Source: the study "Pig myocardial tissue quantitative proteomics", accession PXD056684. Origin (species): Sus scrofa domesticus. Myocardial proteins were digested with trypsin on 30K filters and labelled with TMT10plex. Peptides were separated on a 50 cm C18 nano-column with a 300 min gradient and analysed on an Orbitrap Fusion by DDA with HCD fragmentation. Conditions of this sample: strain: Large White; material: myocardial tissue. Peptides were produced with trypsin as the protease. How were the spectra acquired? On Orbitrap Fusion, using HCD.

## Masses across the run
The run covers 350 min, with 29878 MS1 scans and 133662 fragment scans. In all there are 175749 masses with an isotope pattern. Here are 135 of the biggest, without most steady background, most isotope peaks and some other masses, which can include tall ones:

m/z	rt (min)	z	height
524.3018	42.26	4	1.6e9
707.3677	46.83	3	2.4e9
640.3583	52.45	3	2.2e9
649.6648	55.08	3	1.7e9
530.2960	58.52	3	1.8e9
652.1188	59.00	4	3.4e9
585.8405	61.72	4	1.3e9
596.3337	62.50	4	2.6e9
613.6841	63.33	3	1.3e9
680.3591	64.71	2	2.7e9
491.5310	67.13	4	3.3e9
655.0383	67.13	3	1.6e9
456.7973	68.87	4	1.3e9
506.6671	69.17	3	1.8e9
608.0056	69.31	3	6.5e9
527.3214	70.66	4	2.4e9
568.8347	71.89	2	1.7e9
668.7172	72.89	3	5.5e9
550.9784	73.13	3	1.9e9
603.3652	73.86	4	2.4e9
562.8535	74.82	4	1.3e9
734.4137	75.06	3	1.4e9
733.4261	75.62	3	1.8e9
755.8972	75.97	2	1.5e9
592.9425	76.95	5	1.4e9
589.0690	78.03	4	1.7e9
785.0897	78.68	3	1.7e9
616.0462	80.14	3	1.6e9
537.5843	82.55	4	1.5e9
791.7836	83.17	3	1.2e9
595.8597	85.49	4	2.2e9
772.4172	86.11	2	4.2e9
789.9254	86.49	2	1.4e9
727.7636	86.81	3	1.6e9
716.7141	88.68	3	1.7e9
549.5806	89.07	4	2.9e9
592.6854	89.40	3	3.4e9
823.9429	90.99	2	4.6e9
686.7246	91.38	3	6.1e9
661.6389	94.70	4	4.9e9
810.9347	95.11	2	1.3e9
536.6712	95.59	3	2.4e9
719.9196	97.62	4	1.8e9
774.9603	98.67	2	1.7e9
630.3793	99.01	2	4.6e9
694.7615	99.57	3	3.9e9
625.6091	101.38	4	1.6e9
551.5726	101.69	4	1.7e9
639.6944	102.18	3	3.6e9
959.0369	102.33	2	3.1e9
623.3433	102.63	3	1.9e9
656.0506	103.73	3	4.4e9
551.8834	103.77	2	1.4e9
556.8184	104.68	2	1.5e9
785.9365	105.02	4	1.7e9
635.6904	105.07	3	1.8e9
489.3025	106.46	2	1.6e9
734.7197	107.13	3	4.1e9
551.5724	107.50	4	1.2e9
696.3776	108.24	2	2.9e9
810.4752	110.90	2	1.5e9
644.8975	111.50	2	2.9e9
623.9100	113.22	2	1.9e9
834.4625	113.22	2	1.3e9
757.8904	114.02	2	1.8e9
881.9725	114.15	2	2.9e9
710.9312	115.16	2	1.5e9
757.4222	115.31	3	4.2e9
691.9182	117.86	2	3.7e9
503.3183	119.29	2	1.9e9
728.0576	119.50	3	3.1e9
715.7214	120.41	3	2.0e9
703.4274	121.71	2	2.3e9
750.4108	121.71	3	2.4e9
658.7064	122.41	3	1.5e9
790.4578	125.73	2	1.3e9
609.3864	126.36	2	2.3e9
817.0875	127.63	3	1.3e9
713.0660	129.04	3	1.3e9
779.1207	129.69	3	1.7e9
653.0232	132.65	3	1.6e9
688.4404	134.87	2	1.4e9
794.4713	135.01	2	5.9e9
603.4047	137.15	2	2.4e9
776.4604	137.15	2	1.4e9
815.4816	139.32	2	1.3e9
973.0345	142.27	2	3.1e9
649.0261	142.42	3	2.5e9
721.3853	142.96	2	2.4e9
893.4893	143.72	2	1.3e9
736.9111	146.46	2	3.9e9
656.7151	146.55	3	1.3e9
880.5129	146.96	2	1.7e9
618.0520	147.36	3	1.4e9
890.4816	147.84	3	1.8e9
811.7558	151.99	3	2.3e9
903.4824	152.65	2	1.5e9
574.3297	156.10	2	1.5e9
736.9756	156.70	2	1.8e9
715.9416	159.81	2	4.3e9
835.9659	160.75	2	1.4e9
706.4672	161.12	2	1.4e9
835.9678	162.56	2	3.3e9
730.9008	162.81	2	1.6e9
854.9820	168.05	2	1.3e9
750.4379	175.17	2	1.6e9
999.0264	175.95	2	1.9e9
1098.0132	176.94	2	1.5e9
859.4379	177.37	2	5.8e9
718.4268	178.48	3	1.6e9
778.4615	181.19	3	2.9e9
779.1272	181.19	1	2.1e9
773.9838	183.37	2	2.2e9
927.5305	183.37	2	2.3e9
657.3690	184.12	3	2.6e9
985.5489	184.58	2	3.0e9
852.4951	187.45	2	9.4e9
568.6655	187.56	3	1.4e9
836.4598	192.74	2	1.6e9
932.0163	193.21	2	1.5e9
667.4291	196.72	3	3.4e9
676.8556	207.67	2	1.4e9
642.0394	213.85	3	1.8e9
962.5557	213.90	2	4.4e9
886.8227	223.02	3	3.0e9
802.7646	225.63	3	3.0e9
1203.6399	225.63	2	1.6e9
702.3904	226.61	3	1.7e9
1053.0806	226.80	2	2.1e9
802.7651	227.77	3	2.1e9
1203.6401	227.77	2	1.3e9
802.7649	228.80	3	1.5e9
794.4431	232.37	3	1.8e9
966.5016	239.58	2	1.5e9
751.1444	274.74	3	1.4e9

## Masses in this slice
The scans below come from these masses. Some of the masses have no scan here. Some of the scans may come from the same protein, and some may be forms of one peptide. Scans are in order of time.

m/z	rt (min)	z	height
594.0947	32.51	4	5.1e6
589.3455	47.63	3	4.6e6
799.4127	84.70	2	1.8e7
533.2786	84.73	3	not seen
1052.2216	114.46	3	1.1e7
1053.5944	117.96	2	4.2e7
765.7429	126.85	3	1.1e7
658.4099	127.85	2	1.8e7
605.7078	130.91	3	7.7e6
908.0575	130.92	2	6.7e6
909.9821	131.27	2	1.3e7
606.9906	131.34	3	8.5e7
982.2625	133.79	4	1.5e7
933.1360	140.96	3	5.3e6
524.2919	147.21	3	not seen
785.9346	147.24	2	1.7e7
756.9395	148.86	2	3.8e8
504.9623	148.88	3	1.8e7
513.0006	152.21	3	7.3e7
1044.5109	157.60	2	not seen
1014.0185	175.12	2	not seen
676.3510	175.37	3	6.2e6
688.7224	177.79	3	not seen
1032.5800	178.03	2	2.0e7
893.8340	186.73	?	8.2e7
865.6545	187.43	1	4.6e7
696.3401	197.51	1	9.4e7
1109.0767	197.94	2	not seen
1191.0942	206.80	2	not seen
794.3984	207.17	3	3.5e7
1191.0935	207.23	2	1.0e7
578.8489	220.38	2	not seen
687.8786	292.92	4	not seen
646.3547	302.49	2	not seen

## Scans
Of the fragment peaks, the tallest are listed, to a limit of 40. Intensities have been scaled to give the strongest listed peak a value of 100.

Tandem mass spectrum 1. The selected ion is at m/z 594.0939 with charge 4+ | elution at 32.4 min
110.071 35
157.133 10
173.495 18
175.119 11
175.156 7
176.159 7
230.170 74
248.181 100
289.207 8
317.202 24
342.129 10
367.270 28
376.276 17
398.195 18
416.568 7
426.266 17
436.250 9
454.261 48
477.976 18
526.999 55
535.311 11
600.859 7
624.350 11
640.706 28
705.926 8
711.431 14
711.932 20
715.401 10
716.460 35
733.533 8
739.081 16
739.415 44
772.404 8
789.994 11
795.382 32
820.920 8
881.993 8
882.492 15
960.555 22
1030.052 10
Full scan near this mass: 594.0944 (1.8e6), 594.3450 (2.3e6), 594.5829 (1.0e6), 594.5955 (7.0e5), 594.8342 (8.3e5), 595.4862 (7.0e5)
Peak annotations: 376.276 [y1 +K[TMT6plex]]; 733.533 [y2 +K[TMT6plex]]; 367.270 [y2++]; 716.460 [y6++]; 477.976 [y6+++]; 789.994 [y7++ +F]; 526.999 [y7+++]; 960.555 [y10++ +PED]; 640.706 [y10+++]; 317.202 [b1 +[TMT6plex]-S]; 454.261 [b2 +H]; 795.382 [b5 +PED]; 398.195 [b5++]; 820.920 [b10++]; 436.250 [b2-H2O]; 289.207 [a1]; 426.266 [a2]; 342.129 [int PED]; 110.071 [H immonium]; 230.170 [cleaved tag]
Sequence: [TMT6plex]-SHPEDFPEK[TMT6plex]DK[TMT6plex]K[TMT6plex] (99%)
From: NADH dehydrogenase [ubiquinone] 1 subunit C2 (NDUFC2, A0A4X1UCN9)

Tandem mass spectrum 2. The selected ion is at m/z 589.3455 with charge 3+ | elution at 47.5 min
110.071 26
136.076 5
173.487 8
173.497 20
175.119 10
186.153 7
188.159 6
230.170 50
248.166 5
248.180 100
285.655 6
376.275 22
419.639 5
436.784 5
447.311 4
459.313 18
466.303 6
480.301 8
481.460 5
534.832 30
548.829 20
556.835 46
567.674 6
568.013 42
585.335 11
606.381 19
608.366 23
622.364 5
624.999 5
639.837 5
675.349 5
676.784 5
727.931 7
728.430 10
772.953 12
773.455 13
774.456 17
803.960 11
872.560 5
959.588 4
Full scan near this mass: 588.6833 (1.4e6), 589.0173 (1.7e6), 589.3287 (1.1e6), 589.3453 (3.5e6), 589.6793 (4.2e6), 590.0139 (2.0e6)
Peak annotations: -
Sequence: unassigned

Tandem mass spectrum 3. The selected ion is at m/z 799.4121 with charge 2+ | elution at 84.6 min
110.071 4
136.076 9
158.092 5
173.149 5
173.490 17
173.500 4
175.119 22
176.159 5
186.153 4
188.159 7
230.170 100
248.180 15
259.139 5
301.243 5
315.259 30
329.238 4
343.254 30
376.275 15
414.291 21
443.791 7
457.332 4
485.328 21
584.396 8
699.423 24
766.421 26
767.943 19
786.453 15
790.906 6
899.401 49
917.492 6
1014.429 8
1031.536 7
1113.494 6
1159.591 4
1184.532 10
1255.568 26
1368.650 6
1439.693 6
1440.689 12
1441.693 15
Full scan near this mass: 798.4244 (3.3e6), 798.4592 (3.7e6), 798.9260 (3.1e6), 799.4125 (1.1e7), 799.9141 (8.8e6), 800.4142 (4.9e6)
Peak annotations: 175.119 [y1 +R]; 899.401 [y7]; 1014.429 [y8 +D]; 1113.494 [y9 +V]; 1184.532 [y10 +A]; 1255.568 [y11 +A]; 343.254 [b1 +[TMT6plex]-I]; 414.291 [b2 +A]; 485.328 [b3 +A]; 584.396 [b4 +V]; 699.423 [b5 +D]; 786.453 [b6 +S]; 917.492 [b7 +M]; 1031.536 [b8 +N]; 1159.591 [b9 +Q]; 158.092 [y1-NH3]; 259.139 [y2-NH3]; 315.259 [a1]; 457.332 [a3]; 790.906 [prec-NH3++]; 136.076 [Y immonium]; 230.170 [cleaved tag]
Sequence: [TMT6plex]-IAAVDSMNQYTR (99%)
From: Kynurenine--oxoglutarate transaminase 3 (KYAT3, A0A8D1N135)

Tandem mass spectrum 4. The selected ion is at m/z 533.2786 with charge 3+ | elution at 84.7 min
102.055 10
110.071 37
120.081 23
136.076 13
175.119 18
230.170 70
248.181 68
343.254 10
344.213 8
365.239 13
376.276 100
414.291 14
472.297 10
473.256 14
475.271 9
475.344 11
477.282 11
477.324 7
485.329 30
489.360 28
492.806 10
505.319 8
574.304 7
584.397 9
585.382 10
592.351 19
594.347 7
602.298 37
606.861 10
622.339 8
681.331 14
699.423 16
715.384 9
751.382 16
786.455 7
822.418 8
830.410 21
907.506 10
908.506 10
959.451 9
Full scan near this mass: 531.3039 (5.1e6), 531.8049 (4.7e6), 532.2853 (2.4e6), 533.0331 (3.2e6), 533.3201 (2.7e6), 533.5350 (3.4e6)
Same neutral mass as scan 3, in a different charge state and at about the same time. The peaks in common include that scan's b1, b2, b3, b4, b5, b6 and y1.
Peak annotations: 175.119 [y1 +R]; 681.331 [y5]; 343.254 [b1 +[TMT6plex]-I]; 414.291 [b2 +A]; 485.329 [b3 +A]; 584.397 [b4 +V]; 699.423 [b5 +D]; 786.455 [b6 +S]; 136.076 [Y immonium]; 230.170 [cleaved tag]
Sequence: [TMT6plex]-IAAVDSMNQYTR (99%)
From: Kynurenine--oxoglutarate transaminase 3 (KYAT3, A0A8D1N135)

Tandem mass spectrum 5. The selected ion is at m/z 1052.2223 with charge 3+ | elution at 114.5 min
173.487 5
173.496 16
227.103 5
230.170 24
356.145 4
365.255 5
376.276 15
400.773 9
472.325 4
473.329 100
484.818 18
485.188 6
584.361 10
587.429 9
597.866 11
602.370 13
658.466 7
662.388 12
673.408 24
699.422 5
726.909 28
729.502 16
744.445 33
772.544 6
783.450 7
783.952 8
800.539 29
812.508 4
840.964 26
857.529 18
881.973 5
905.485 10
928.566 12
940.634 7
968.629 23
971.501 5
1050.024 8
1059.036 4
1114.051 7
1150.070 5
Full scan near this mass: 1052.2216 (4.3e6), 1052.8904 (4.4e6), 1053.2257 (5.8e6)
Peak annotations: 376.276 [y1 +K[TMT6plex]]; 473.329 [y2 +P]; 602.370 [y3 +E]; 673.408 [y4 +A]; 744.445 [y5 +A]; 857.529 [y6 +L]; 928.566 [y7 +A]; 587.429 [b1 +[TMT6plex]-K[TMT6plex]]; 658.466 [b2 +A]; 729.502 [b3 +A]; 365.255 [b3++]; 800.539 [b4 +A]; 400.773 [b4++]; 968.629 [b6 +PA]; 484.818 [b6++]; 597.866 [b8++ +PE]; 662.388 [b9++ +E]; 726.909 [b10++ +E]; 783.450 [b11++ +L]; 840.964 [b12++ +D]; 905.485 [b13++ +E]; 1050.024 [b15++ +C[Carbamidomethyl]E]; 1114.051 [b16++ +Q]; 584.361 [y3-H2O]; 772.544 [a4]; 940.634 [a6]; 227.103 [int PE]; 356.145 [int PEE]; 485.188 [int PEEE]; 230.170 [cleaved tag]; 783.952 [b11++ isotope]
Sequence: [TMT6plex]-K[TMT6plex]AAAPAPEEELDEC[Carbamidomethyl]EQALAAEPK[TMT6plex] (99%)
From: Elongation factor 1-gamma (EEF1G, Q29387)

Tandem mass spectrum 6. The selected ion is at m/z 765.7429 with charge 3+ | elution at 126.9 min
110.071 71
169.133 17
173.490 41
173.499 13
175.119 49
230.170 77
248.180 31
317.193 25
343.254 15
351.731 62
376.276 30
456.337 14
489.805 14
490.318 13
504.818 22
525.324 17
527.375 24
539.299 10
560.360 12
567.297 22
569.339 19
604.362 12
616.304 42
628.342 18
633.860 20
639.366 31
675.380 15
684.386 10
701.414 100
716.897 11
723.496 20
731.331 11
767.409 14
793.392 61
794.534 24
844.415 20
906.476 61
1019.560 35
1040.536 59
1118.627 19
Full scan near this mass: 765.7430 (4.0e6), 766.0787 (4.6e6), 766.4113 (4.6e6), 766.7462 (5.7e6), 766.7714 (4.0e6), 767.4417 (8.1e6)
Peak annotations: 175.119 [y1 +R]; 317.193 [y3 +AA]; 616.304 [y6 +SPD]; 731.331 [y7 +D]; 844.415 [y8 +L]; 1040.536 [y10 +PV]; 567.297 [b3 +[TMT6plex]-SYS]; 793.392 [b5 +PE]; 906.476 [b6 +L]; 1019.560 [b7 +I]; 1118.627 [b8 +V]; 628.342 [b9++ +H]; 539.299 [a3]; 110.071 [H immonium]; 230.170 [cleaved tag]
Sequence: [TMT6plex]-SYSPELIVHPVLDSPDAAR (99%)
From: ATP-dependent (S)-NAD(P)H-hydrate dehydratase (NAXD, A0A8D1IDM8)

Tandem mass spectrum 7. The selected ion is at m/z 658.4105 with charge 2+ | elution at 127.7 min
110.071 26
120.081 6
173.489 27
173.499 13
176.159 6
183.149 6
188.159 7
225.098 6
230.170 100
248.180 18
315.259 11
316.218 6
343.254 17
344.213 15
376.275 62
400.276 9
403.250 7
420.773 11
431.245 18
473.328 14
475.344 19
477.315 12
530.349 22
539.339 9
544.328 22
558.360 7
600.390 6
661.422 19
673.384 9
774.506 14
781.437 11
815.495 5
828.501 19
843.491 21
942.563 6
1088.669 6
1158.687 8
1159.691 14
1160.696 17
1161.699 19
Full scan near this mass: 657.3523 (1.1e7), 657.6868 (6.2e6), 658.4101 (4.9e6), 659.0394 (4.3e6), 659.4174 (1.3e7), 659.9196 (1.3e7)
Peak annotations: 376.275 [y1 +K[TMT6plex]]; 473.328 [y2 +P]; 530.349 [y3 +G]; 343.254 [b1 +[TMT6plex]-L]; 400.276 [b2 +G]; 673.384 [b4 +WS]; 843.491 [b6 +IG]; 315.259 [a1]; 558.360 [a3]; 815.495 [a6]; 230.170 [cleaved tag]
Sequence: [TMT6plex]-LGWSIGPK[TMT6plex] (99%)
From: Kynurenine--oxoglutarate transaminase 3 (KYAT3, A0A8D1N135)

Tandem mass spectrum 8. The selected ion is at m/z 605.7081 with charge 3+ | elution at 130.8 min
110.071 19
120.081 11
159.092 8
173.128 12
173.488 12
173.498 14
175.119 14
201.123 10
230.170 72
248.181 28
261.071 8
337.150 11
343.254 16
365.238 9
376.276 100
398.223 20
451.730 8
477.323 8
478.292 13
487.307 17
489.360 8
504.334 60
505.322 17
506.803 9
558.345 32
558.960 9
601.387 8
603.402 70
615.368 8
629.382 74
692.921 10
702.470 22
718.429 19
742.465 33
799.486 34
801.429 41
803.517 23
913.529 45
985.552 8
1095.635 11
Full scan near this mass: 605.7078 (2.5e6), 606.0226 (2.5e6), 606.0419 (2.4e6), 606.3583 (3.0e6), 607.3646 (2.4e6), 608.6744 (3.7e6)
Peak annotations: 376.276 [y1 +K[TMT6plex]]; 504.334 [y2 +Q]; 603.402 [y3 +V]; 702.470 [y4 +V]; 803.517 [y5 +T]; 343.254 [b1 +[TMT6plex]-L]; 558.345 [b3 +SQ]; 629.382 [b4 +A]; 742.465 [b5 +L]; 799.486 [b6 +G]; 913.529 [b7 +N]; 487.307 [y2-NH3]; 1095.635 [b9-H2O]; 601.387 [a4]; 173.128 [int VT-CO]; 201.123 [int VT]; 230.170 [cleaved tag]
Sequence: [TMT6plex]-LSQALGNVTVVQK[TMT6plex] (99%)
From: ATP-dependent (S)-NAD(P)H-hydrate dehydratase (NAXD, A0A8D1IDM8)

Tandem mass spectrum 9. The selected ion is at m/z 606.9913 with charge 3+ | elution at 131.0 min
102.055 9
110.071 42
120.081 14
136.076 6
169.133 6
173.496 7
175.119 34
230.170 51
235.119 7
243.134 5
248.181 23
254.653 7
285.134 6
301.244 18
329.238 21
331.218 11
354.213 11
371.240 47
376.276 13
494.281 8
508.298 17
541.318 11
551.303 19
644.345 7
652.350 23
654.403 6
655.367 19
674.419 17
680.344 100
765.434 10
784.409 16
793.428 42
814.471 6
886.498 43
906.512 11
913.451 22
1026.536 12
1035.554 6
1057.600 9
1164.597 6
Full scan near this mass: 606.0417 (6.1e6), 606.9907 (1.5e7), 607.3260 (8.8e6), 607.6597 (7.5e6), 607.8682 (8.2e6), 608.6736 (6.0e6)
Peak annotations: 175.119 [y1 +R]; 371.240 [y3 +PV]; 508.298 [y4 +H]; 254.653 [y4++]; 655.367 [y5 +F]; 784.409 [y6 +E]; 913.451 [y7 +E]; 1026.536 [y8 +L]; 331.218 [b1 +[TMT6plex]-T]; 494.281 [b2 +Y]; 551.303 [b3 +G]; 680.344 [b4 +E]; 793.428 [b5 +I]; 906.512 [b6 +L]; 1035.554 [b7 +E]; 1164.597 [b8 +E]; 354.213 [y3-NH3]; 652.350 [a4]; 765.434 [a5]; 235.119 [int HP]; 243.134 [int EI]; 285.134 [int FH]; 102.055 [E immonium]; 110.071 [H immonium]; 120.081 [F immonium]; 136.076 [Y immonium]; 230.170 [cleaved tag]
Sequence: [TMT6plex]-TYGEILEEFHPVR (99%)
From: NADH dehydrogenase [ubiquinone] 1 subunit C2 (NDUFC2, A0A4X1UCN9)

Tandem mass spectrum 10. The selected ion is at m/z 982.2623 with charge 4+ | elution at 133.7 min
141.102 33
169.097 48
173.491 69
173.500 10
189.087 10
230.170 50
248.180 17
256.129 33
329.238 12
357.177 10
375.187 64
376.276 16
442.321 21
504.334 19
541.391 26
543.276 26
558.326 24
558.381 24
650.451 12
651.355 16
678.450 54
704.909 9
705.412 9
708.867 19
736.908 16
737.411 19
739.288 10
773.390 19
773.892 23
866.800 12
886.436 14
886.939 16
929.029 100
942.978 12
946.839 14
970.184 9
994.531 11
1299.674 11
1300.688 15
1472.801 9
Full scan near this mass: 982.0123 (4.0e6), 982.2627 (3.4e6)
Peak annotations: 375.187 [y4]; 543.276 [y6 +PA]; 329.238 [b1 +[TMT6plex]-V]; 442.321 [b2 +L]; 541.391 [b3 +V]; 678.450 [b4 +H]; 558.326 [b8++]; 651.355 [b10++ +GE]; 708.867 [b11++ +D]; 773.390 [b12++ +E]; 886.436 [b14++ +PE]; 942.978 [b15++ +L]; 866.800 [b19+++]; 970.184 [b23+++]; 189.087 [y2-H2O]; 357.177 [y4-H2O]; 650.451 [a4]; 256.129 [int PAS]; 230.170 [cleaved tag]; 773.892 [b12++ isotope]; 886.939 [b14++ isotope]
Sequence: [TMT6plex]-VLVHPPQDGEDEPELVQK[TMT6plex]EPAAAATTAEPAPAST at M+2 (90%)
From: ATP-dependent Clp protease proteolytic subunit (CLPP, A0A4X1VKX9)

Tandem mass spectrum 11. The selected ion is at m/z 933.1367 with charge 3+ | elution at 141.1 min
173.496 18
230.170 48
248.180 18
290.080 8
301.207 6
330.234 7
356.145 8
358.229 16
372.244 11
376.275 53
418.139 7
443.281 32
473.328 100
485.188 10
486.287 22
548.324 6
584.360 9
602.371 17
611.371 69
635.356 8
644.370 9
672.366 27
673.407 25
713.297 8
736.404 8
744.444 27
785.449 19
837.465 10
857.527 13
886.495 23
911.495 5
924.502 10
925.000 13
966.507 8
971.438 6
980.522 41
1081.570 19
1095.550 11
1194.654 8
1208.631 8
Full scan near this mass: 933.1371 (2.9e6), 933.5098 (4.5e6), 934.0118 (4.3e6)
Relative to scan 5, this peptide measures about 357.26 Da lighter. The peaks in common include that scan's y1, y2, y3, y4, y5 and y6. Moved by the same mass: scan 5's b2 to 301.207 (b1 here), b3 to 372.244 (b2 here), b4 to 443.281 (b3 here), b6 to 611.371 (b5 here).
Peak annotations: 376.275 [y1 +K[TMT6plex]]; 473.328 [y2 +P]; 602.371 [y3 +E]; 673.407 [y4 +A]; 744.444 [y5 +A]; 857.527 [y6 +L]; 301.207 [b1 +[TMT6plex]-A]; 372.244 [b2 +A]; 443.281 [b3 +A]; 611.371 [b5 +PA]; 837.465 [b7 +PE]; 966.507 [b8 +E]; 1095.550 [b9 +E]; 1208.631 [b10 +L]; 584.360 [y3-H2O]; 290.080 [int EC[Carbamidomethyl]]; 356.145 [int PEE]; 418.139 [int C[Carbamidomethyl]EQ]; 485.188 [int PEEE]; 713.297 [int PEEELD]; 230.170 [cleaved tag]
Sequence: [TMT6plex]-AAAPAPEEELDEC[Carbamidomethyl]EQALAAEPK[TMT6plex] (99%)
From: Elongation factor 1-gamma (EEF1G, Q29387)
Further peaks fit a co-eluting peptide: [TMT6plex]-QQWITPFTSGDK[TMT6plex] [z=2] - 486.287 [b2]; 548.324 [y3]; 635.356 [y4]; 672.366 [b3]; 736.404 [y5]; 785.449 [b4]; 886.495 [b5]; 980.522 [y7]; 1081.570 [y8]; 1194.654 [y9]

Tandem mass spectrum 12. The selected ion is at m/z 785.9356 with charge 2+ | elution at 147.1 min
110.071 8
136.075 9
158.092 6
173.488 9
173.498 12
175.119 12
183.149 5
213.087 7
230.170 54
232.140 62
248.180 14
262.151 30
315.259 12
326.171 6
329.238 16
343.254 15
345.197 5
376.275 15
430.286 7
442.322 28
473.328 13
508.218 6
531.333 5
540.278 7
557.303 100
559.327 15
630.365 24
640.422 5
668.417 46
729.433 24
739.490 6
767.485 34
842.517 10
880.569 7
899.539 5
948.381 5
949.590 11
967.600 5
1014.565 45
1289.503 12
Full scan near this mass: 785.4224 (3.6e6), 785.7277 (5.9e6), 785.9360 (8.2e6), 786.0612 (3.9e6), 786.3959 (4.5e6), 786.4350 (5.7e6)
Peak annotations: 175.119 [y1 +R]; 232.140 [y2 +G]; 557.303 [y5 +PLD]; 343.254 [b1 +[TMT6plex]-L]; 430.286 [b2 +S]; 559.327 [b3 +E]; 630.365 [b4 +A]; 729.433 [b5 +V]; 842.517 [b6 +L]; 899.539 [b7 +G]; 1014.565 [b8 +D]; 158.092 [y1-NH3]; 540.278 [y5-NH3]; 315.259 [a1]; 531.333 [a3]; 213.087 [int DP]; 326.171 [int DPL]; 230.170 [cleaved tag]
Sequence: [TMT6plex]-LSEAVLGDPLDGR (99%)
From: ATP-dependent (S)-NAD(P)H-hydrate dehydratase (NAXD, A0A8D1IDM8)
Further peaks fit a co-eluting peptide: [TMT6plex]-VLPEVLSVPDETSHDMDSR [z=3] - 262.151 [y2]; 442.322 [b2]; 508.218 [y4]; 668.417 [b4]; 767.485 [b5]; 880.569 [b6]; 948.381 [y8]; 967.600 [b7]; 1289.503 [y11]

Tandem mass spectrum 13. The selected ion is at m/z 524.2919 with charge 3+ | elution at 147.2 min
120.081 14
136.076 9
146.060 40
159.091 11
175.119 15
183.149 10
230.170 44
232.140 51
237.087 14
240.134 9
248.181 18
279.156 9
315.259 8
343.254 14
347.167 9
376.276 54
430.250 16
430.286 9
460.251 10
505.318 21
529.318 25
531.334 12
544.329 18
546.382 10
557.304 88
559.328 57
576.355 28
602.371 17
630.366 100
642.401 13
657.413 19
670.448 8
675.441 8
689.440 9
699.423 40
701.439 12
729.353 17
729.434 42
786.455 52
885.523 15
Same neutral mass as scan 12, in a different charge state and at about the same time. Recurring here: that scan's b1, b2, b3, b4, b5, y1, y2 and y5.
Peak annotations: 175.119 [y1 +R]; 232.140 [y2 +G]; 347.167 [y3 +D]; 460.251 [y4 +L]; 557.304 [y5 +P]; 279.156 [y5++]; 729.353 [y7 +GD]; 343.254 [b1 +[TMT6plex]-L]; 430.286 [b2 +S]; 559.328 [b3 +E]; 630.366 [b4 +A]; 729.434 [b5 +V]; 315.259 [a1]; 531.334 [a3]; 602.371 [a4]; 701.439 [a5]; 230.170 [cleaved tag]
Sequence: [TMT6plex]-LSEAVLGDPLDGR (99%)
From: ATP-dependent (S)-NAD(P)H-hydrate dehydratase (NAXD, A0A8D1IDM8)

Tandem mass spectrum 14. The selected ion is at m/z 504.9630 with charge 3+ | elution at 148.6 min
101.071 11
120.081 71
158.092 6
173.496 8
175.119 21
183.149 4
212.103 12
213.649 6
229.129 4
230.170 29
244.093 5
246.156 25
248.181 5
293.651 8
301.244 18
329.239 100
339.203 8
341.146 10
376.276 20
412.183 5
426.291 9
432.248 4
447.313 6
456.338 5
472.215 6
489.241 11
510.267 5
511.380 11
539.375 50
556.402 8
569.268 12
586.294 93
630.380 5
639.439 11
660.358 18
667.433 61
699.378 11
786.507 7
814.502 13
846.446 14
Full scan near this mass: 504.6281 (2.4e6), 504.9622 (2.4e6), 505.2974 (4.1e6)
Peak annotations: 175.119 [y1 +R]; 246.156 [y2 +A]; 489.241 [y4 +NE]; 586.294 [y5 +P]; 293.651 [y5++]; 699.378 [y6 +L]; 846.446 [y7 +F]; 329.239 [b1 +[TMT6plex]-V]; 426.291 [b2 +P]; 539.375 [b3 +L]; 667.433 [b4 +Q]; 814.502 [b5 +F]; 158.092 [y1-NH3]; 229.129 [y2-NH3]; 472.215 [y4-NH3]; 569.268 [y5-NH3]; 301.244 [a1]; 511.380 [a3]; 639.439 [a4]; 786.507 [a5]; 212.103 [int PN]; 244.093 [int NE]; 339.203 [int PLQ]; 341.146 [int PNE]; 412.183 [int PNEA]; 101.071 [Q immonium]; 120.081 [F immonium]; 230.170 [cleaved tag]
Sequence: [TMT6plex]-VPLQFLPNEAR (99%)
From: NADH dehydrogenase [ubiquinone] 1 subunit C2 (NDUFC2, A0A4X1UCN9)

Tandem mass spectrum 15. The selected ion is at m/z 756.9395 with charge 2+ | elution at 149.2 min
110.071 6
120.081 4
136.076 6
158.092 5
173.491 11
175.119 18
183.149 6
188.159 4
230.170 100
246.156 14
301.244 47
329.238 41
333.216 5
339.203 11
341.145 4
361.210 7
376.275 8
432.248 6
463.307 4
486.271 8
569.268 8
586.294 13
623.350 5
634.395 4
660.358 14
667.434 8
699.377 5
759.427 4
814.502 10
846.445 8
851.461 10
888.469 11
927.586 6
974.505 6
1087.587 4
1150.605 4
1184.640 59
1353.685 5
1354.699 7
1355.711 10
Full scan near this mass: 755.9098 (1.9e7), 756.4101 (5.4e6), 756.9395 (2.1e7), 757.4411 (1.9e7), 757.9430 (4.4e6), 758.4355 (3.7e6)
Same neutral mass as scan 14, in a different charge state. The peaks in common include that scan's b1, b4, b5, y1, y2, y5, y6 and y7.
Peak annotations: 175.119 [y1 +R]; 246.156 [y2 +A]; 586.294 [y5 +PNE]; 699.377 [y6 +L]; 846.445 [y7 +F]; 974.505 [y8 +Q]; 1087.587 [y9 +L]; 1184.640 [y10 +P]; 329.238 [b1 +[TMT6plex]-V]; 667.434 [b4 +PLQ]; 814.502 [b5 +F]; 927.586 [b6 +L]; 158.092 [y1-NH3]; 569.268 [y5-NH3]; 301.244 [a1]; 339.203 [int PLQ]; 341.145 [int PNE]; 486.271 [int PLQF]; 120.081 [F immonium]; 230.170 [cleaved tag]
Sequence: [TMT6plex]-VPLQFLPNEAR (99%)
From: NADH dehydrogenase [ubiquinone] 1 subunit C2 (NDUFC2, A0A4X1UCN9)
Further peaks fit a co-eluting peptide: [TMT6plex]-MALDVEIATYR [z=2] - 432.248 [b2]; 623.350 [y5]; 660.358 [b4]; 759.427 [b5]; 851.461 [y7]; 888.469 [b6]; 1150.605 [y10]

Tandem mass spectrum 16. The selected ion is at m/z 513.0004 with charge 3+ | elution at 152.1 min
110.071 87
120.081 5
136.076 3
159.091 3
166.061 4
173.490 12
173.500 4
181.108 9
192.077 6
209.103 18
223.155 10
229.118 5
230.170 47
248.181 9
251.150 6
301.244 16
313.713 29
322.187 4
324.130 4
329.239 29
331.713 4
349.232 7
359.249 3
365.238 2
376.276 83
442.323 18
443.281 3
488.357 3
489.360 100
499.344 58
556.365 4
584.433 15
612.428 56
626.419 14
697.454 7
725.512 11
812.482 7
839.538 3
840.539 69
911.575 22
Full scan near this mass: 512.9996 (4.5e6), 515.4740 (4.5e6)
Peak annotations: 376.276 [y1 +K[TMT6plex]]; 489.360 [y2 +L]; 626.419 [y3 +H]; 313.713 [y3++]; 697.454 [y4 +A]; 349.232 [y4++]; 812.482 [y5 +D]; 329.239 [b1 +[TMT6plex]-V]; 442.323 [b2 +L]; 499.344 [b3 +G]; 612.428 [b4 +L]; 725.512 [b5 +L]; 840.539 [b6 +D]; 911.575 [b7 +A]; 359.249 [y1-NH3]; 301.244 [a1]; 584.433 [a4]; 181.108 [int AH-CO]; 209.103 [int AH]; 223.155 [int HL-CO]; 229.118 [int LD]; 251.150 [int HL]; 322.187 [int AHL]; 324.130 [int DAH]; 110.071 [H immonium]; 230.170 [cleaved tag]
Sequence: [TMT6plex]-VLGLLDAHLK[TMT6plex] (99%)
From: Elongation factor 1-gamma (EEF1G, Q29387)

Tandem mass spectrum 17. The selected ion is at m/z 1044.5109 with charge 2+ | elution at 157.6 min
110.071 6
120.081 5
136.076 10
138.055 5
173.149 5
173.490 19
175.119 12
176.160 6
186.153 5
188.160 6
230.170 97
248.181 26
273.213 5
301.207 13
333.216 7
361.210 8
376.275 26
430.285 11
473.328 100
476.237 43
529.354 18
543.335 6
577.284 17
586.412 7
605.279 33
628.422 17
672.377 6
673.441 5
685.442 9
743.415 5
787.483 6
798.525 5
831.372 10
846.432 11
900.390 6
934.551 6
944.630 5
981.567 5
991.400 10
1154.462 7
Peak annotations: 376.275 [y1 +K[TMT6plex]]; 473.328 [y2 +P]; 586.412 [y3 +L]; 673.441 [y4 +S]; 787.483 [y5 +N]; 934.551 [y6 +F]; 361.210 [b1 +[TMT6plex]-M]; 476.237 [b2 +D]; 605.279 [b3 +E]; 831.372 [b5 +PE]; 991.400 [b6 +C[Carbamidomethyl]]; 1154.462 [b7 +Y]; 333.216 [a1]; 577.284 [a3]; 120.081 [F immonium]; 136.076 [Y immonium]; 230.170 [cleaved tag]
Sequence: [TMT6plex]-MDEPEC[Carbamidomethyl]YFNSLPK[TMT6plex] (99%)
From: Kynurenine--oxoglutarate transaminase 3 (KYAT3, A0A8D1N135)

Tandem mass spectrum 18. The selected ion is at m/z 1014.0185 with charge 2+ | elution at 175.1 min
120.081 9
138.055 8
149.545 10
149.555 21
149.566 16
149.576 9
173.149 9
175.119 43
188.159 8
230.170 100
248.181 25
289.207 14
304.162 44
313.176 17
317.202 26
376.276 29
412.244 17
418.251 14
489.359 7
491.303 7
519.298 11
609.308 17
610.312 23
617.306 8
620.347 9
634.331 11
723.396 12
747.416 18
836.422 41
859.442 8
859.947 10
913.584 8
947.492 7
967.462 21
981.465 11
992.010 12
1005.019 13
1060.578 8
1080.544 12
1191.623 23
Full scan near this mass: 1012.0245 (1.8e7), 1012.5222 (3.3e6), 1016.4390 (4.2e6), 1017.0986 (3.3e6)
Peak annotations: 175.119 [y1 +R]; 634.331 [y6]; 747.416 [y7 +L]; 947.492 [y9 +AE]; 1060.578 [y10 +I]; 1191.623 [y11 +M]; 317.202 [b1 +[TMT6plex]-S]; 418.251 [b2 +T]; 519.298 [b3 +T]; 620.347 [b4 +T]; 836.422 [b6 +TD]; 967.462 [b7 +M]; 1080.544 [b8 +I]; 617.306 [y6-NH3]; 289.207 [a1]; 491.303 [a3]; 1005.019 [prec-H2O++]; 120.081 [F immonium]; 230.170 [cleaved tag]
Sequence: [TMT6plex]-STTTTDMIAELGPAFSR (99%)
From: ATP-dependent (S)-NAD(P)H-hydrate dehydratase (NAXD, A0A8D1IDM8)

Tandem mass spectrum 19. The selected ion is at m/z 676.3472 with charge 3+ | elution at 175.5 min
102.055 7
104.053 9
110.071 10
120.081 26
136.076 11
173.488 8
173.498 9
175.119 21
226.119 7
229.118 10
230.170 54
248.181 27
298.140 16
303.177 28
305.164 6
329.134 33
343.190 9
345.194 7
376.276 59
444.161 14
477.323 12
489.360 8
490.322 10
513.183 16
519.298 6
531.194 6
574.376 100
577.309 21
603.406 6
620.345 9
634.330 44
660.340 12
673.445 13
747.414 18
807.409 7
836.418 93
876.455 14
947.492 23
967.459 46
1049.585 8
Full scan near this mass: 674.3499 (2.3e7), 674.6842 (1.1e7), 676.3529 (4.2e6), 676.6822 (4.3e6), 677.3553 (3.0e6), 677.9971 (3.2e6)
Same neutral mass as scan 18, in a different charge state and at about the same time. The peaks in common include that scan's b3, b4, b6, b7, y1, y6, y7 and y9.
Peak annotations: 175.119 [y1 +R]; 577.309 [y5]; 634.330 [y6 +G]; 747.414 [y7 +L]; 876.455 [y8 +E]; 947.492 [y9 +A]; 519.298 [b3 +[TMT6plex]-STT]; 620.345 [b4 +T]; 836.418 [b6 +TD]; 967.459 [b7 +M]; 226.119 [int GPA]; 102.055 [E immonium]; 104.053 [M immonium]; 120.081 [F immonium]; 230.170 [cleaved tag]
Sequence: [TMT6plex]-STTTTDMIAELGPAFSR (99%)
From: ATP-dependent (S)-NAD(P)H-hydrate dehydratase (NAXD, A0A8D1IDM8)

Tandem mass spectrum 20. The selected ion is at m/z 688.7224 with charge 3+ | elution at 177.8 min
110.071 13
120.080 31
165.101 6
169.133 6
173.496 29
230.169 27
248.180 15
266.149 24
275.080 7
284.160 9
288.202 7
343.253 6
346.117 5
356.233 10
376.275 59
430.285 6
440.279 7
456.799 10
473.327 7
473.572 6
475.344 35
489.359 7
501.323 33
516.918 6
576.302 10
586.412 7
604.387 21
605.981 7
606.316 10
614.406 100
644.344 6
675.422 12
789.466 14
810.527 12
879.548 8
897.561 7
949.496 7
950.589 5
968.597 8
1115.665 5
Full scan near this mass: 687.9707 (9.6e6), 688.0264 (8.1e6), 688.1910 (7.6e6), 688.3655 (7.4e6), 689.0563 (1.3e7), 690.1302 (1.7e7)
Peak annotations: 376.275 [y1 +K[TMT6plex]]; 475.344 [y2 +V]; 604.387 [y3 +E]; 675.422 [y4 +A]; 789.466 [y5 +N]; 949.496 [y6 +C[Carbamidomethyl]]; 343.253 [b1 +[TMT6plex]-L]; 430.285 [b2 +S]; 501.323 [b3 +A]; 614.406 [b4 +I]; 810.527 [b6 +PV]; 897.561 [b7 +S]; 968.597 [b8 +A]; 1115.665 [b9 +F]; 879.548 [b7-H2O]; 950.589 [b8-H2O]; 473.327 [a3]; 586.412 [a4]; 266.149 [int PVS-H2O]; 275.080 [int C[Carbamidomethyl]N]; 284.160 [int PVS]; 346.117 [int C[Carbamidomethyl]NA]; 120.080 [F immonium]; 230.169 [cleaved tag]
Sequence: [TMT6plex]-LSAIPVSAFC[Carbamidomethyl]NAEVK[TMT6plex] (99%)
From: Kynurenine--oxoglutarate transaminase 3 (KYAT3, A0A8D1N135)

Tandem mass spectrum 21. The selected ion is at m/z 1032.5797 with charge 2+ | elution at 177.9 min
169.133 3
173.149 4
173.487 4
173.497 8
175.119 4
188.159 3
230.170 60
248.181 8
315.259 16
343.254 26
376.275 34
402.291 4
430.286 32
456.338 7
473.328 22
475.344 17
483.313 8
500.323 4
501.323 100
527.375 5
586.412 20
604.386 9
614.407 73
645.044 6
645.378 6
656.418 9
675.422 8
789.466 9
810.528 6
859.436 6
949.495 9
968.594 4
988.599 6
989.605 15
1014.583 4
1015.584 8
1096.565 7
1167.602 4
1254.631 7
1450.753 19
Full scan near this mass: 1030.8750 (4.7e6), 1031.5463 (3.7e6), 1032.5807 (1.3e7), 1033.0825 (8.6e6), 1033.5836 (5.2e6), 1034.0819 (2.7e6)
The same neutral mass as scan 20, in a different charge state and at about the same time. Recurring here: that scan's b6, b8, y1, y2, y3, y4, y5 and y6.
Peak annotations: 376.275 [y1 +K[TMT6plex]]; 475.344 [y2 +V]; 604.386 [y3 +E]; 675.422 [y4 +A]; 789.466 [y5 +N]; 949.495 [y6 +C[Carbamidomethyl]]; 1096.565 [y7 +F]; 1167.602 [y8 +A]; 1254.631 [y9 +S]; 1450.753 [y11 +PV]; 343.254 [b1 +[TMT6plex]-L]; 430.286 [b2 +S]; 501.323 [b3 +A]; 614.407 [b4 +I]; 810.528 [b6 +PV]; 968.594 [b8 +SA]; 483.313 [b3-H2O]; 315.259 [a1]; 402.291 [a2]; 473.328 [a3]; 586.412 [a4]; 230.170 [cleaved tag]
Sequence: [TMT6plex]-LSAIPVSAFC[Carbamidomethyl]NAEVK[TMT6plex] (99%)
From: Kynurenine--oxoglutarate transaminase 3 (KYAT3, A0A8D1N135)

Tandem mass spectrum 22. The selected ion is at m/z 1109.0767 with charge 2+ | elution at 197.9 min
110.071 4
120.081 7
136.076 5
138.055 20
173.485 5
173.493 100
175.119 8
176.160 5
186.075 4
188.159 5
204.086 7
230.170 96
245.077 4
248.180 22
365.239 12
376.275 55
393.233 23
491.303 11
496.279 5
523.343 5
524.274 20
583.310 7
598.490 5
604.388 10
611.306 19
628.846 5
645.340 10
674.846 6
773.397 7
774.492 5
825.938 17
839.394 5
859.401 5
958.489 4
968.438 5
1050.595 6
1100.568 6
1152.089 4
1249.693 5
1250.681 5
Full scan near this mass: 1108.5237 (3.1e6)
Peak annotations: 376.275 [y1 +K[TMT6plex]]; 491.303 [y2 +D]; 604.388 [y3 +L]; 774.492 [y5 +GI]; 1050.595 [y7 +EF]; 1249.693 [y9 +AQ]; 393.233 [b1 +[TMT6plex]-Y]; 524.274 [b2 +M]; 611.306 [b3 +S]; 839.394 [b5 +PM]; 968.438 [b6 +E]; 365.239 [a1]; 496.279 [a2]; 583.310 [a3]; 1100.568 [prec-NH3++]; 120.081 [F immonium]; 136.076 [Y immonium]; 230.170 [cleaved tag]
Sequence: [TMT6plex]-YMSPMEAQEFGILDK[TMT6plex] (90%)
From: ATP-dependent Clp protease proteolytic subunit (CLPP, A0A4X1VKX9)

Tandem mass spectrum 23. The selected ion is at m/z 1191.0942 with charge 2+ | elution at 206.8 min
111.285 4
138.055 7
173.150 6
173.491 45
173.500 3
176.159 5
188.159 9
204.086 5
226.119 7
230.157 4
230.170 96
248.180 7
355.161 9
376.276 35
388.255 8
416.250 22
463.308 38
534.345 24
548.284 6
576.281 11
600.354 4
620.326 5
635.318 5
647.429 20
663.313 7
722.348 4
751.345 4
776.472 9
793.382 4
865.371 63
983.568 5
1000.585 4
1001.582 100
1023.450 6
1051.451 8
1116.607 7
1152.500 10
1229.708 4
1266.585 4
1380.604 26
Peak annotations: 376.276 [y1 +K[TMT6plex]]; 463.308 [y2 +S]; 534.345 [y3 +A]; 647.429 [y4 +L]; 776.472 [y5 +E]; 1001.582 [y7 +PQ]; 1116.607 [y8 +D]; 416.250 [b1 +[TMT6plex]-W]; 576.281 [b2 +C[Carbamidomethyl]]; 663.313 [b3 +S]; 865.371 [b5 +SD]; 1051.451 [b6 +W]; 1152.500 [b7 +T]; 1380.604 [b9 +LD]; 983.568 [y7-H2O]; 388.255 [a1]; 548.284 [a2]; 635.318 [a3]; 1023.450 [a6]; 226.119 [int PQ]; 355.161 [int PQE]; 230.170 [cleaved tag]
Sequence: [TMT6plex]-WC[Carbamidomethyl]SSDWTLDPQELASK[TMT6plex] (99%)
From: Kynurenine--oxoglutarate transaminase 3 (KYAT3, A0A8D1N135)

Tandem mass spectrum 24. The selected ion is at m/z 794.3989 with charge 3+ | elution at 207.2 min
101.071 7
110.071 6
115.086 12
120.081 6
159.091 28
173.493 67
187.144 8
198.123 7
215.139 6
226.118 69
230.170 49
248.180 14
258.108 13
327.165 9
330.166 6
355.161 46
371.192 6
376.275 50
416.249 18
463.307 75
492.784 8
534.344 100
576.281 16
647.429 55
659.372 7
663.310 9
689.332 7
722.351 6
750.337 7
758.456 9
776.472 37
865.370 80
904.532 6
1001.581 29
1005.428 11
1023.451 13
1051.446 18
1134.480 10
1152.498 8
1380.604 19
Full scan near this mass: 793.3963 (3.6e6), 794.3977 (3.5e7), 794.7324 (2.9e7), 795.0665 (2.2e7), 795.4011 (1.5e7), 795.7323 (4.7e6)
Same neutral mass as scan 23, at another charge and at about the same time. The peaks in common include that scan's b7, b9, y1, y2, y3, y4, y5 and y7.
Peak annotations: 376.275 [y1 +K[TMT6plex]]; 463.307 [y2 +S]; 534.344 [y3 +A]; 647.429 [y4 +L]; 776.472 [y5 +E]; 904.532 [y6 +Q]; 1001.581 [y7 +P]; 416.249 [b1 +[TMT6plex]-W]; 576.281 [b2 +C[Carbamidomethyl]]; 663.310 [b3 +S]; 750.337 [b4 +S]; 865.370 [b5 +D]; 1051.446 [b6 +W]; 1152.498 [b7 +T]; 1380.604 [b9 +LD]; 758.456 [y5-H2O]; 492.784 [y7-NH3++]; 1134.480 [b7-H2O]; 722.351 [a4]; 1023.451 [a6]; 187.144 [int TL-CO]; 198.123 [int PQ-CO]; 215.139 [int TL]; 226.118 [int PQ]; 258.108 [int QE]; 330.166 [int TLD]; 355.161 [int PQE]; 371.192 [int QEL]; 101.071 [Q immonium]; 159.091 [W immonium]; 230.170 [cleaved tag]
Sequence: [TMT6plex]-WC[Carbamidomethyl]SSDWTLDPQELASK[TMT6plex] (99%)
From: Kynurenine--oxoglutarate transaminase 3 (KYAT3, A0A8D1N135)

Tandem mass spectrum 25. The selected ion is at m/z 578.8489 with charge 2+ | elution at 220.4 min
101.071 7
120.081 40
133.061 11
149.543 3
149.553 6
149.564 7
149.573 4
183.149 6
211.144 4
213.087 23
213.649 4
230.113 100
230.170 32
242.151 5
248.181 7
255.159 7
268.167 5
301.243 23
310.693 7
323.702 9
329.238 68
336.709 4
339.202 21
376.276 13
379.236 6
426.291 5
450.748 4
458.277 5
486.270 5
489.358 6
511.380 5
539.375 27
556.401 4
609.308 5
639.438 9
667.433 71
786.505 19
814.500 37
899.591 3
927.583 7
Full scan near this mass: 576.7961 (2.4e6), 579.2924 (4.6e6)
Compared with scan 15, this peptide measures about 356.18 Da lighter. Recurring here: scan 15's b1, b4, b5 and b6. Shifted by that mass: that scan's y5 to 230.113 (y2 here).
Peak annotations: 133.061 [y1 +N]; 230.113 [y2 +P]; 329.238 [b1 +[TMT6plex]-V]; 426.291 [b2 +P]; 539.375 [b3 +L]; 667.433 [b4 +Q]; 814.500 [b5 +F]; 927.583 [b6 +L]; 213.087 [y2-NH3]; 301.243 [a1]; 511.380 [a3]; 639.438 [a4]; 786.505 [a5]; 899.591 [a6]; 183.149 [int PL-CO]; 211.144 [int PL]; 242.151 [int LQ]; 339.202 [int PLQ]; 486.270 [int PLQF]; 101.071 [Q immonium]; 120.081 [F immonium]; 230.170 [cleaved tag]
Sequence: [TMT6plex]-VPLQFLPN (99%)
From: NADH dehydrogenase [ubiquinone] 1 subunit C2 (NDUFC2, A0A4X1UCN9)

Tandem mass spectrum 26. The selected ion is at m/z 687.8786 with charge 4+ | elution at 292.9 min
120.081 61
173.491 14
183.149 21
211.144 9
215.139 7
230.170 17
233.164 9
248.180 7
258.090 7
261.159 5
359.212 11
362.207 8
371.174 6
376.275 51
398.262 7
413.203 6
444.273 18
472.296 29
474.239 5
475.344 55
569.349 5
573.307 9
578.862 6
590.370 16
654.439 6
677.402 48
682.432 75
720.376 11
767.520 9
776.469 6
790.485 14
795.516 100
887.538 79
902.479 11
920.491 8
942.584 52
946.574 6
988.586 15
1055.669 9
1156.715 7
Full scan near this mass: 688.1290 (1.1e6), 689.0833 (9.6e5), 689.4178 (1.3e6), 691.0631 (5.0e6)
Peak annotations: -
Sequence: no confident match

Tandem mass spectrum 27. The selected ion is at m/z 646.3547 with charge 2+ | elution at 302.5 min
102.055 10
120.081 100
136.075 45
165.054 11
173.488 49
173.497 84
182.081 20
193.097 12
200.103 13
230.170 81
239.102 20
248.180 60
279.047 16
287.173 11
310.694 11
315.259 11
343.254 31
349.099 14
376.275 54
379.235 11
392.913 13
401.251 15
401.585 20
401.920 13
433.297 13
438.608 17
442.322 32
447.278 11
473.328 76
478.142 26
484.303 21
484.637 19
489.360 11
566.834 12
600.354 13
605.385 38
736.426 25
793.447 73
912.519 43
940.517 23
Peak annotations: 182.081 [y1 +Y]; 239.102 [y2 +G]; 343.254 [b1 +[TMT6plex]-L]; 442.322 [b2 +V]; 605.385 [b3 +Y]; 736.426 [b4 +M]; 793.447 [b5 +G]; 940.517 [b6 +F]; 315.259 [a1]; 912.519 [a6]; 120.081 [F immonium]; 136.075 [Y immonium]; 230.170 [cleaved tag]
Sequence: [TMT6plex]-LVYMGFLGY (90%)
From: NADH dehydrogenase [ubiquinone] 1 subunit C2 (NDUFC2, A0A4X1UCN9)

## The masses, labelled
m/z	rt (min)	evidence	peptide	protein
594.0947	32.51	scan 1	[TMT6plex]-SHPEDFPEK[TMT6plex]DK[TMT6plex]K[TMT6plex]	NDUFC2
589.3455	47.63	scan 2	unknown	-
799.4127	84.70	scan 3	[TMT6plex]-IAAVDSMNQYTR	KYAT3
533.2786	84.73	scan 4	[TMT6plex]-IAAVDSMNQYTR	KYAT3
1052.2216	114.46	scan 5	[TMT6plex]-K[TMT6plex]AAAPAPEEELDEC[Carbamidomethyl]EQALAAEPK[TMT6plex]	EEF1G
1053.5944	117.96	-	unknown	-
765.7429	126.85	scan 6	[TMT6plex]-SYSPELIVHPVLDSPDAAR	NAXD
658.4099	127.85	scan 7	[TMT6plex]-LGWSIGPK[TMT6plex]	KYAT3
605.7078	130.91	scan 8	[TMT6plex]-LSQALGNVTVVQK[TMT6plex]	NAXD
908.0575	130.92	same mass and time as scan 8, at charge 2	[TMT6plex]-LSQALGNVTVVQK[TMT6plex]	NAXD
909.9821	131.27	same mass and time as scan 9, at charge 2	[TMT6plex]-TYGEILEEFHPVR	NDUFC2
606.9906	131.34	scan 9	[TMT6plex]-TYGEILEEFHPVR	NDUFC2
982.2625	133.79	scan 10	[TMT6plex]-VLVHPPQDGEDEPELVQK[TMT6plex]EPAAAATTAEPAPAST at M+2	CLPP
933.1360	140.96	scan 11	[TMT6plex]-AAAPAPEEELDEC[Carbamidomethyl]EQALAAEPK[TMT6plex]	EEF1G
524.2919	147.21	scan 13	[TMT6plex]-LSEAVLGDPLDGR	NAXD
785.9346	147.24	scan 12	[TMT6plex]-LSEAVLGDPLDGR	NAXD
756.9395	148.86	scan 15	[TMT6plex]-VPLQFLPNEAR	NDUFC2
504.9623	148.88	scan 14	[TMT6plex]-VPLQFLPNEAR	NDUFC2
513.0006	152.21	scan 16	[TMT6plex]-VLGLLDAHLK[TMT6plex]	EEF1G
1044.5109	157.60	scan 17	[TMT6plex]-MDEPEC[Carbamidomethyl]YFNSLPK[TMT6plex]	KYAT3
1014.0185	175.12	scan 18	[TMT6plex]-STTTTDMIAELGPAFSR	NAXD
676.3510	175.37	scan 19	[TMT6plex]-STTTTDMIAELGPAFSR	NAXD
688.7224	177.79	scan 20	[TMT6plex]-LSAIPVSAFC[Carbamidomethyl]NAEVK[TMT6plex]	KYAT3
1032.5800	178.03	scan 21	[TMT6plex]-LSAIPVSAFC[Carbamidomethyl]NAEVK[TMT6plex]	KYAT3
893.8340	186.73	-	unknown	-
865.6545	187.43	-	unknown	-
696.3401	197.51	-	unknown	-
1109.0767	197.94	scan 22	[TMT6plex]-YMSPMEAQEFGILDK[TMT6plex]	CLPP
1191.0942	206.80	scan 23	[TMT6plex]-WC[Carbamidomethyl]SSDWTLDPQELASK[TMT6plex]	KYAT3
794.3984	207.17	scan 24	[TMT6plex]-WC[Carbamidomethyl]SSDWTLDPQELASK[TMT6plex]	KYAT3
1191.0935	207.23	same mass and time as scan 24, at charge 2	[TMT6plex]-WC[Carbamidomethyl]SSDWTLDPQELASK[TMT6plex]	KYAT3
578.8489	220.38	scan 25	[TMT6plex]-VPLQFLPN	NDUFC2
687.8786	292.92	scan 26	unknown	-
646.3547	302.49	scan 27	[TMT6plex]-LVYMGFLGY	NDUFC2

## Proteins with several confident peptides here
- Scans 1, 9, 14, 15, 25 and 27: 5 peptides of NADH dehydrogenase [ubiquinone] 1 subunit C2 (NDUFC2, A0A4X1UCN9). These scans cover residues 11-21, 33-41 and 98-122 of its 122 residues.
- Scans 3, 4, 7, 17, 20, 21, 23 and 24: 5 peptides of Kynurenine--oxoglutarate transaminase 3 (KYAT3, A0A8D1N135). These scans cover residues 178-189, 278-293, 379-386, 422-434 and 498-512 of its 545 residues.
- Scans 5, 11 and 16: 3 peptides of Elongation factor 1-gamma (EEF1G, Q29387). These scans cover residues 133-142 and 248-270 of its 432 residues.
- Scans 6, 8, 12, 13, 18 and 19: 4 peptides of ATP-dependent (S)-NAD(P)H-hydrate dehydratase (NAXD, A0A8D1IDM8). These scans cover residues 118-136, 213-225, 234-246 and 327-343 of its 347 residues.
- Scans 10 and 22: 2 peptides of ATP-dependent Clp protease proteolytic subunit (CLPP, A0A4X1VKX9). These scans cover residues 225-273 of its 273 residues.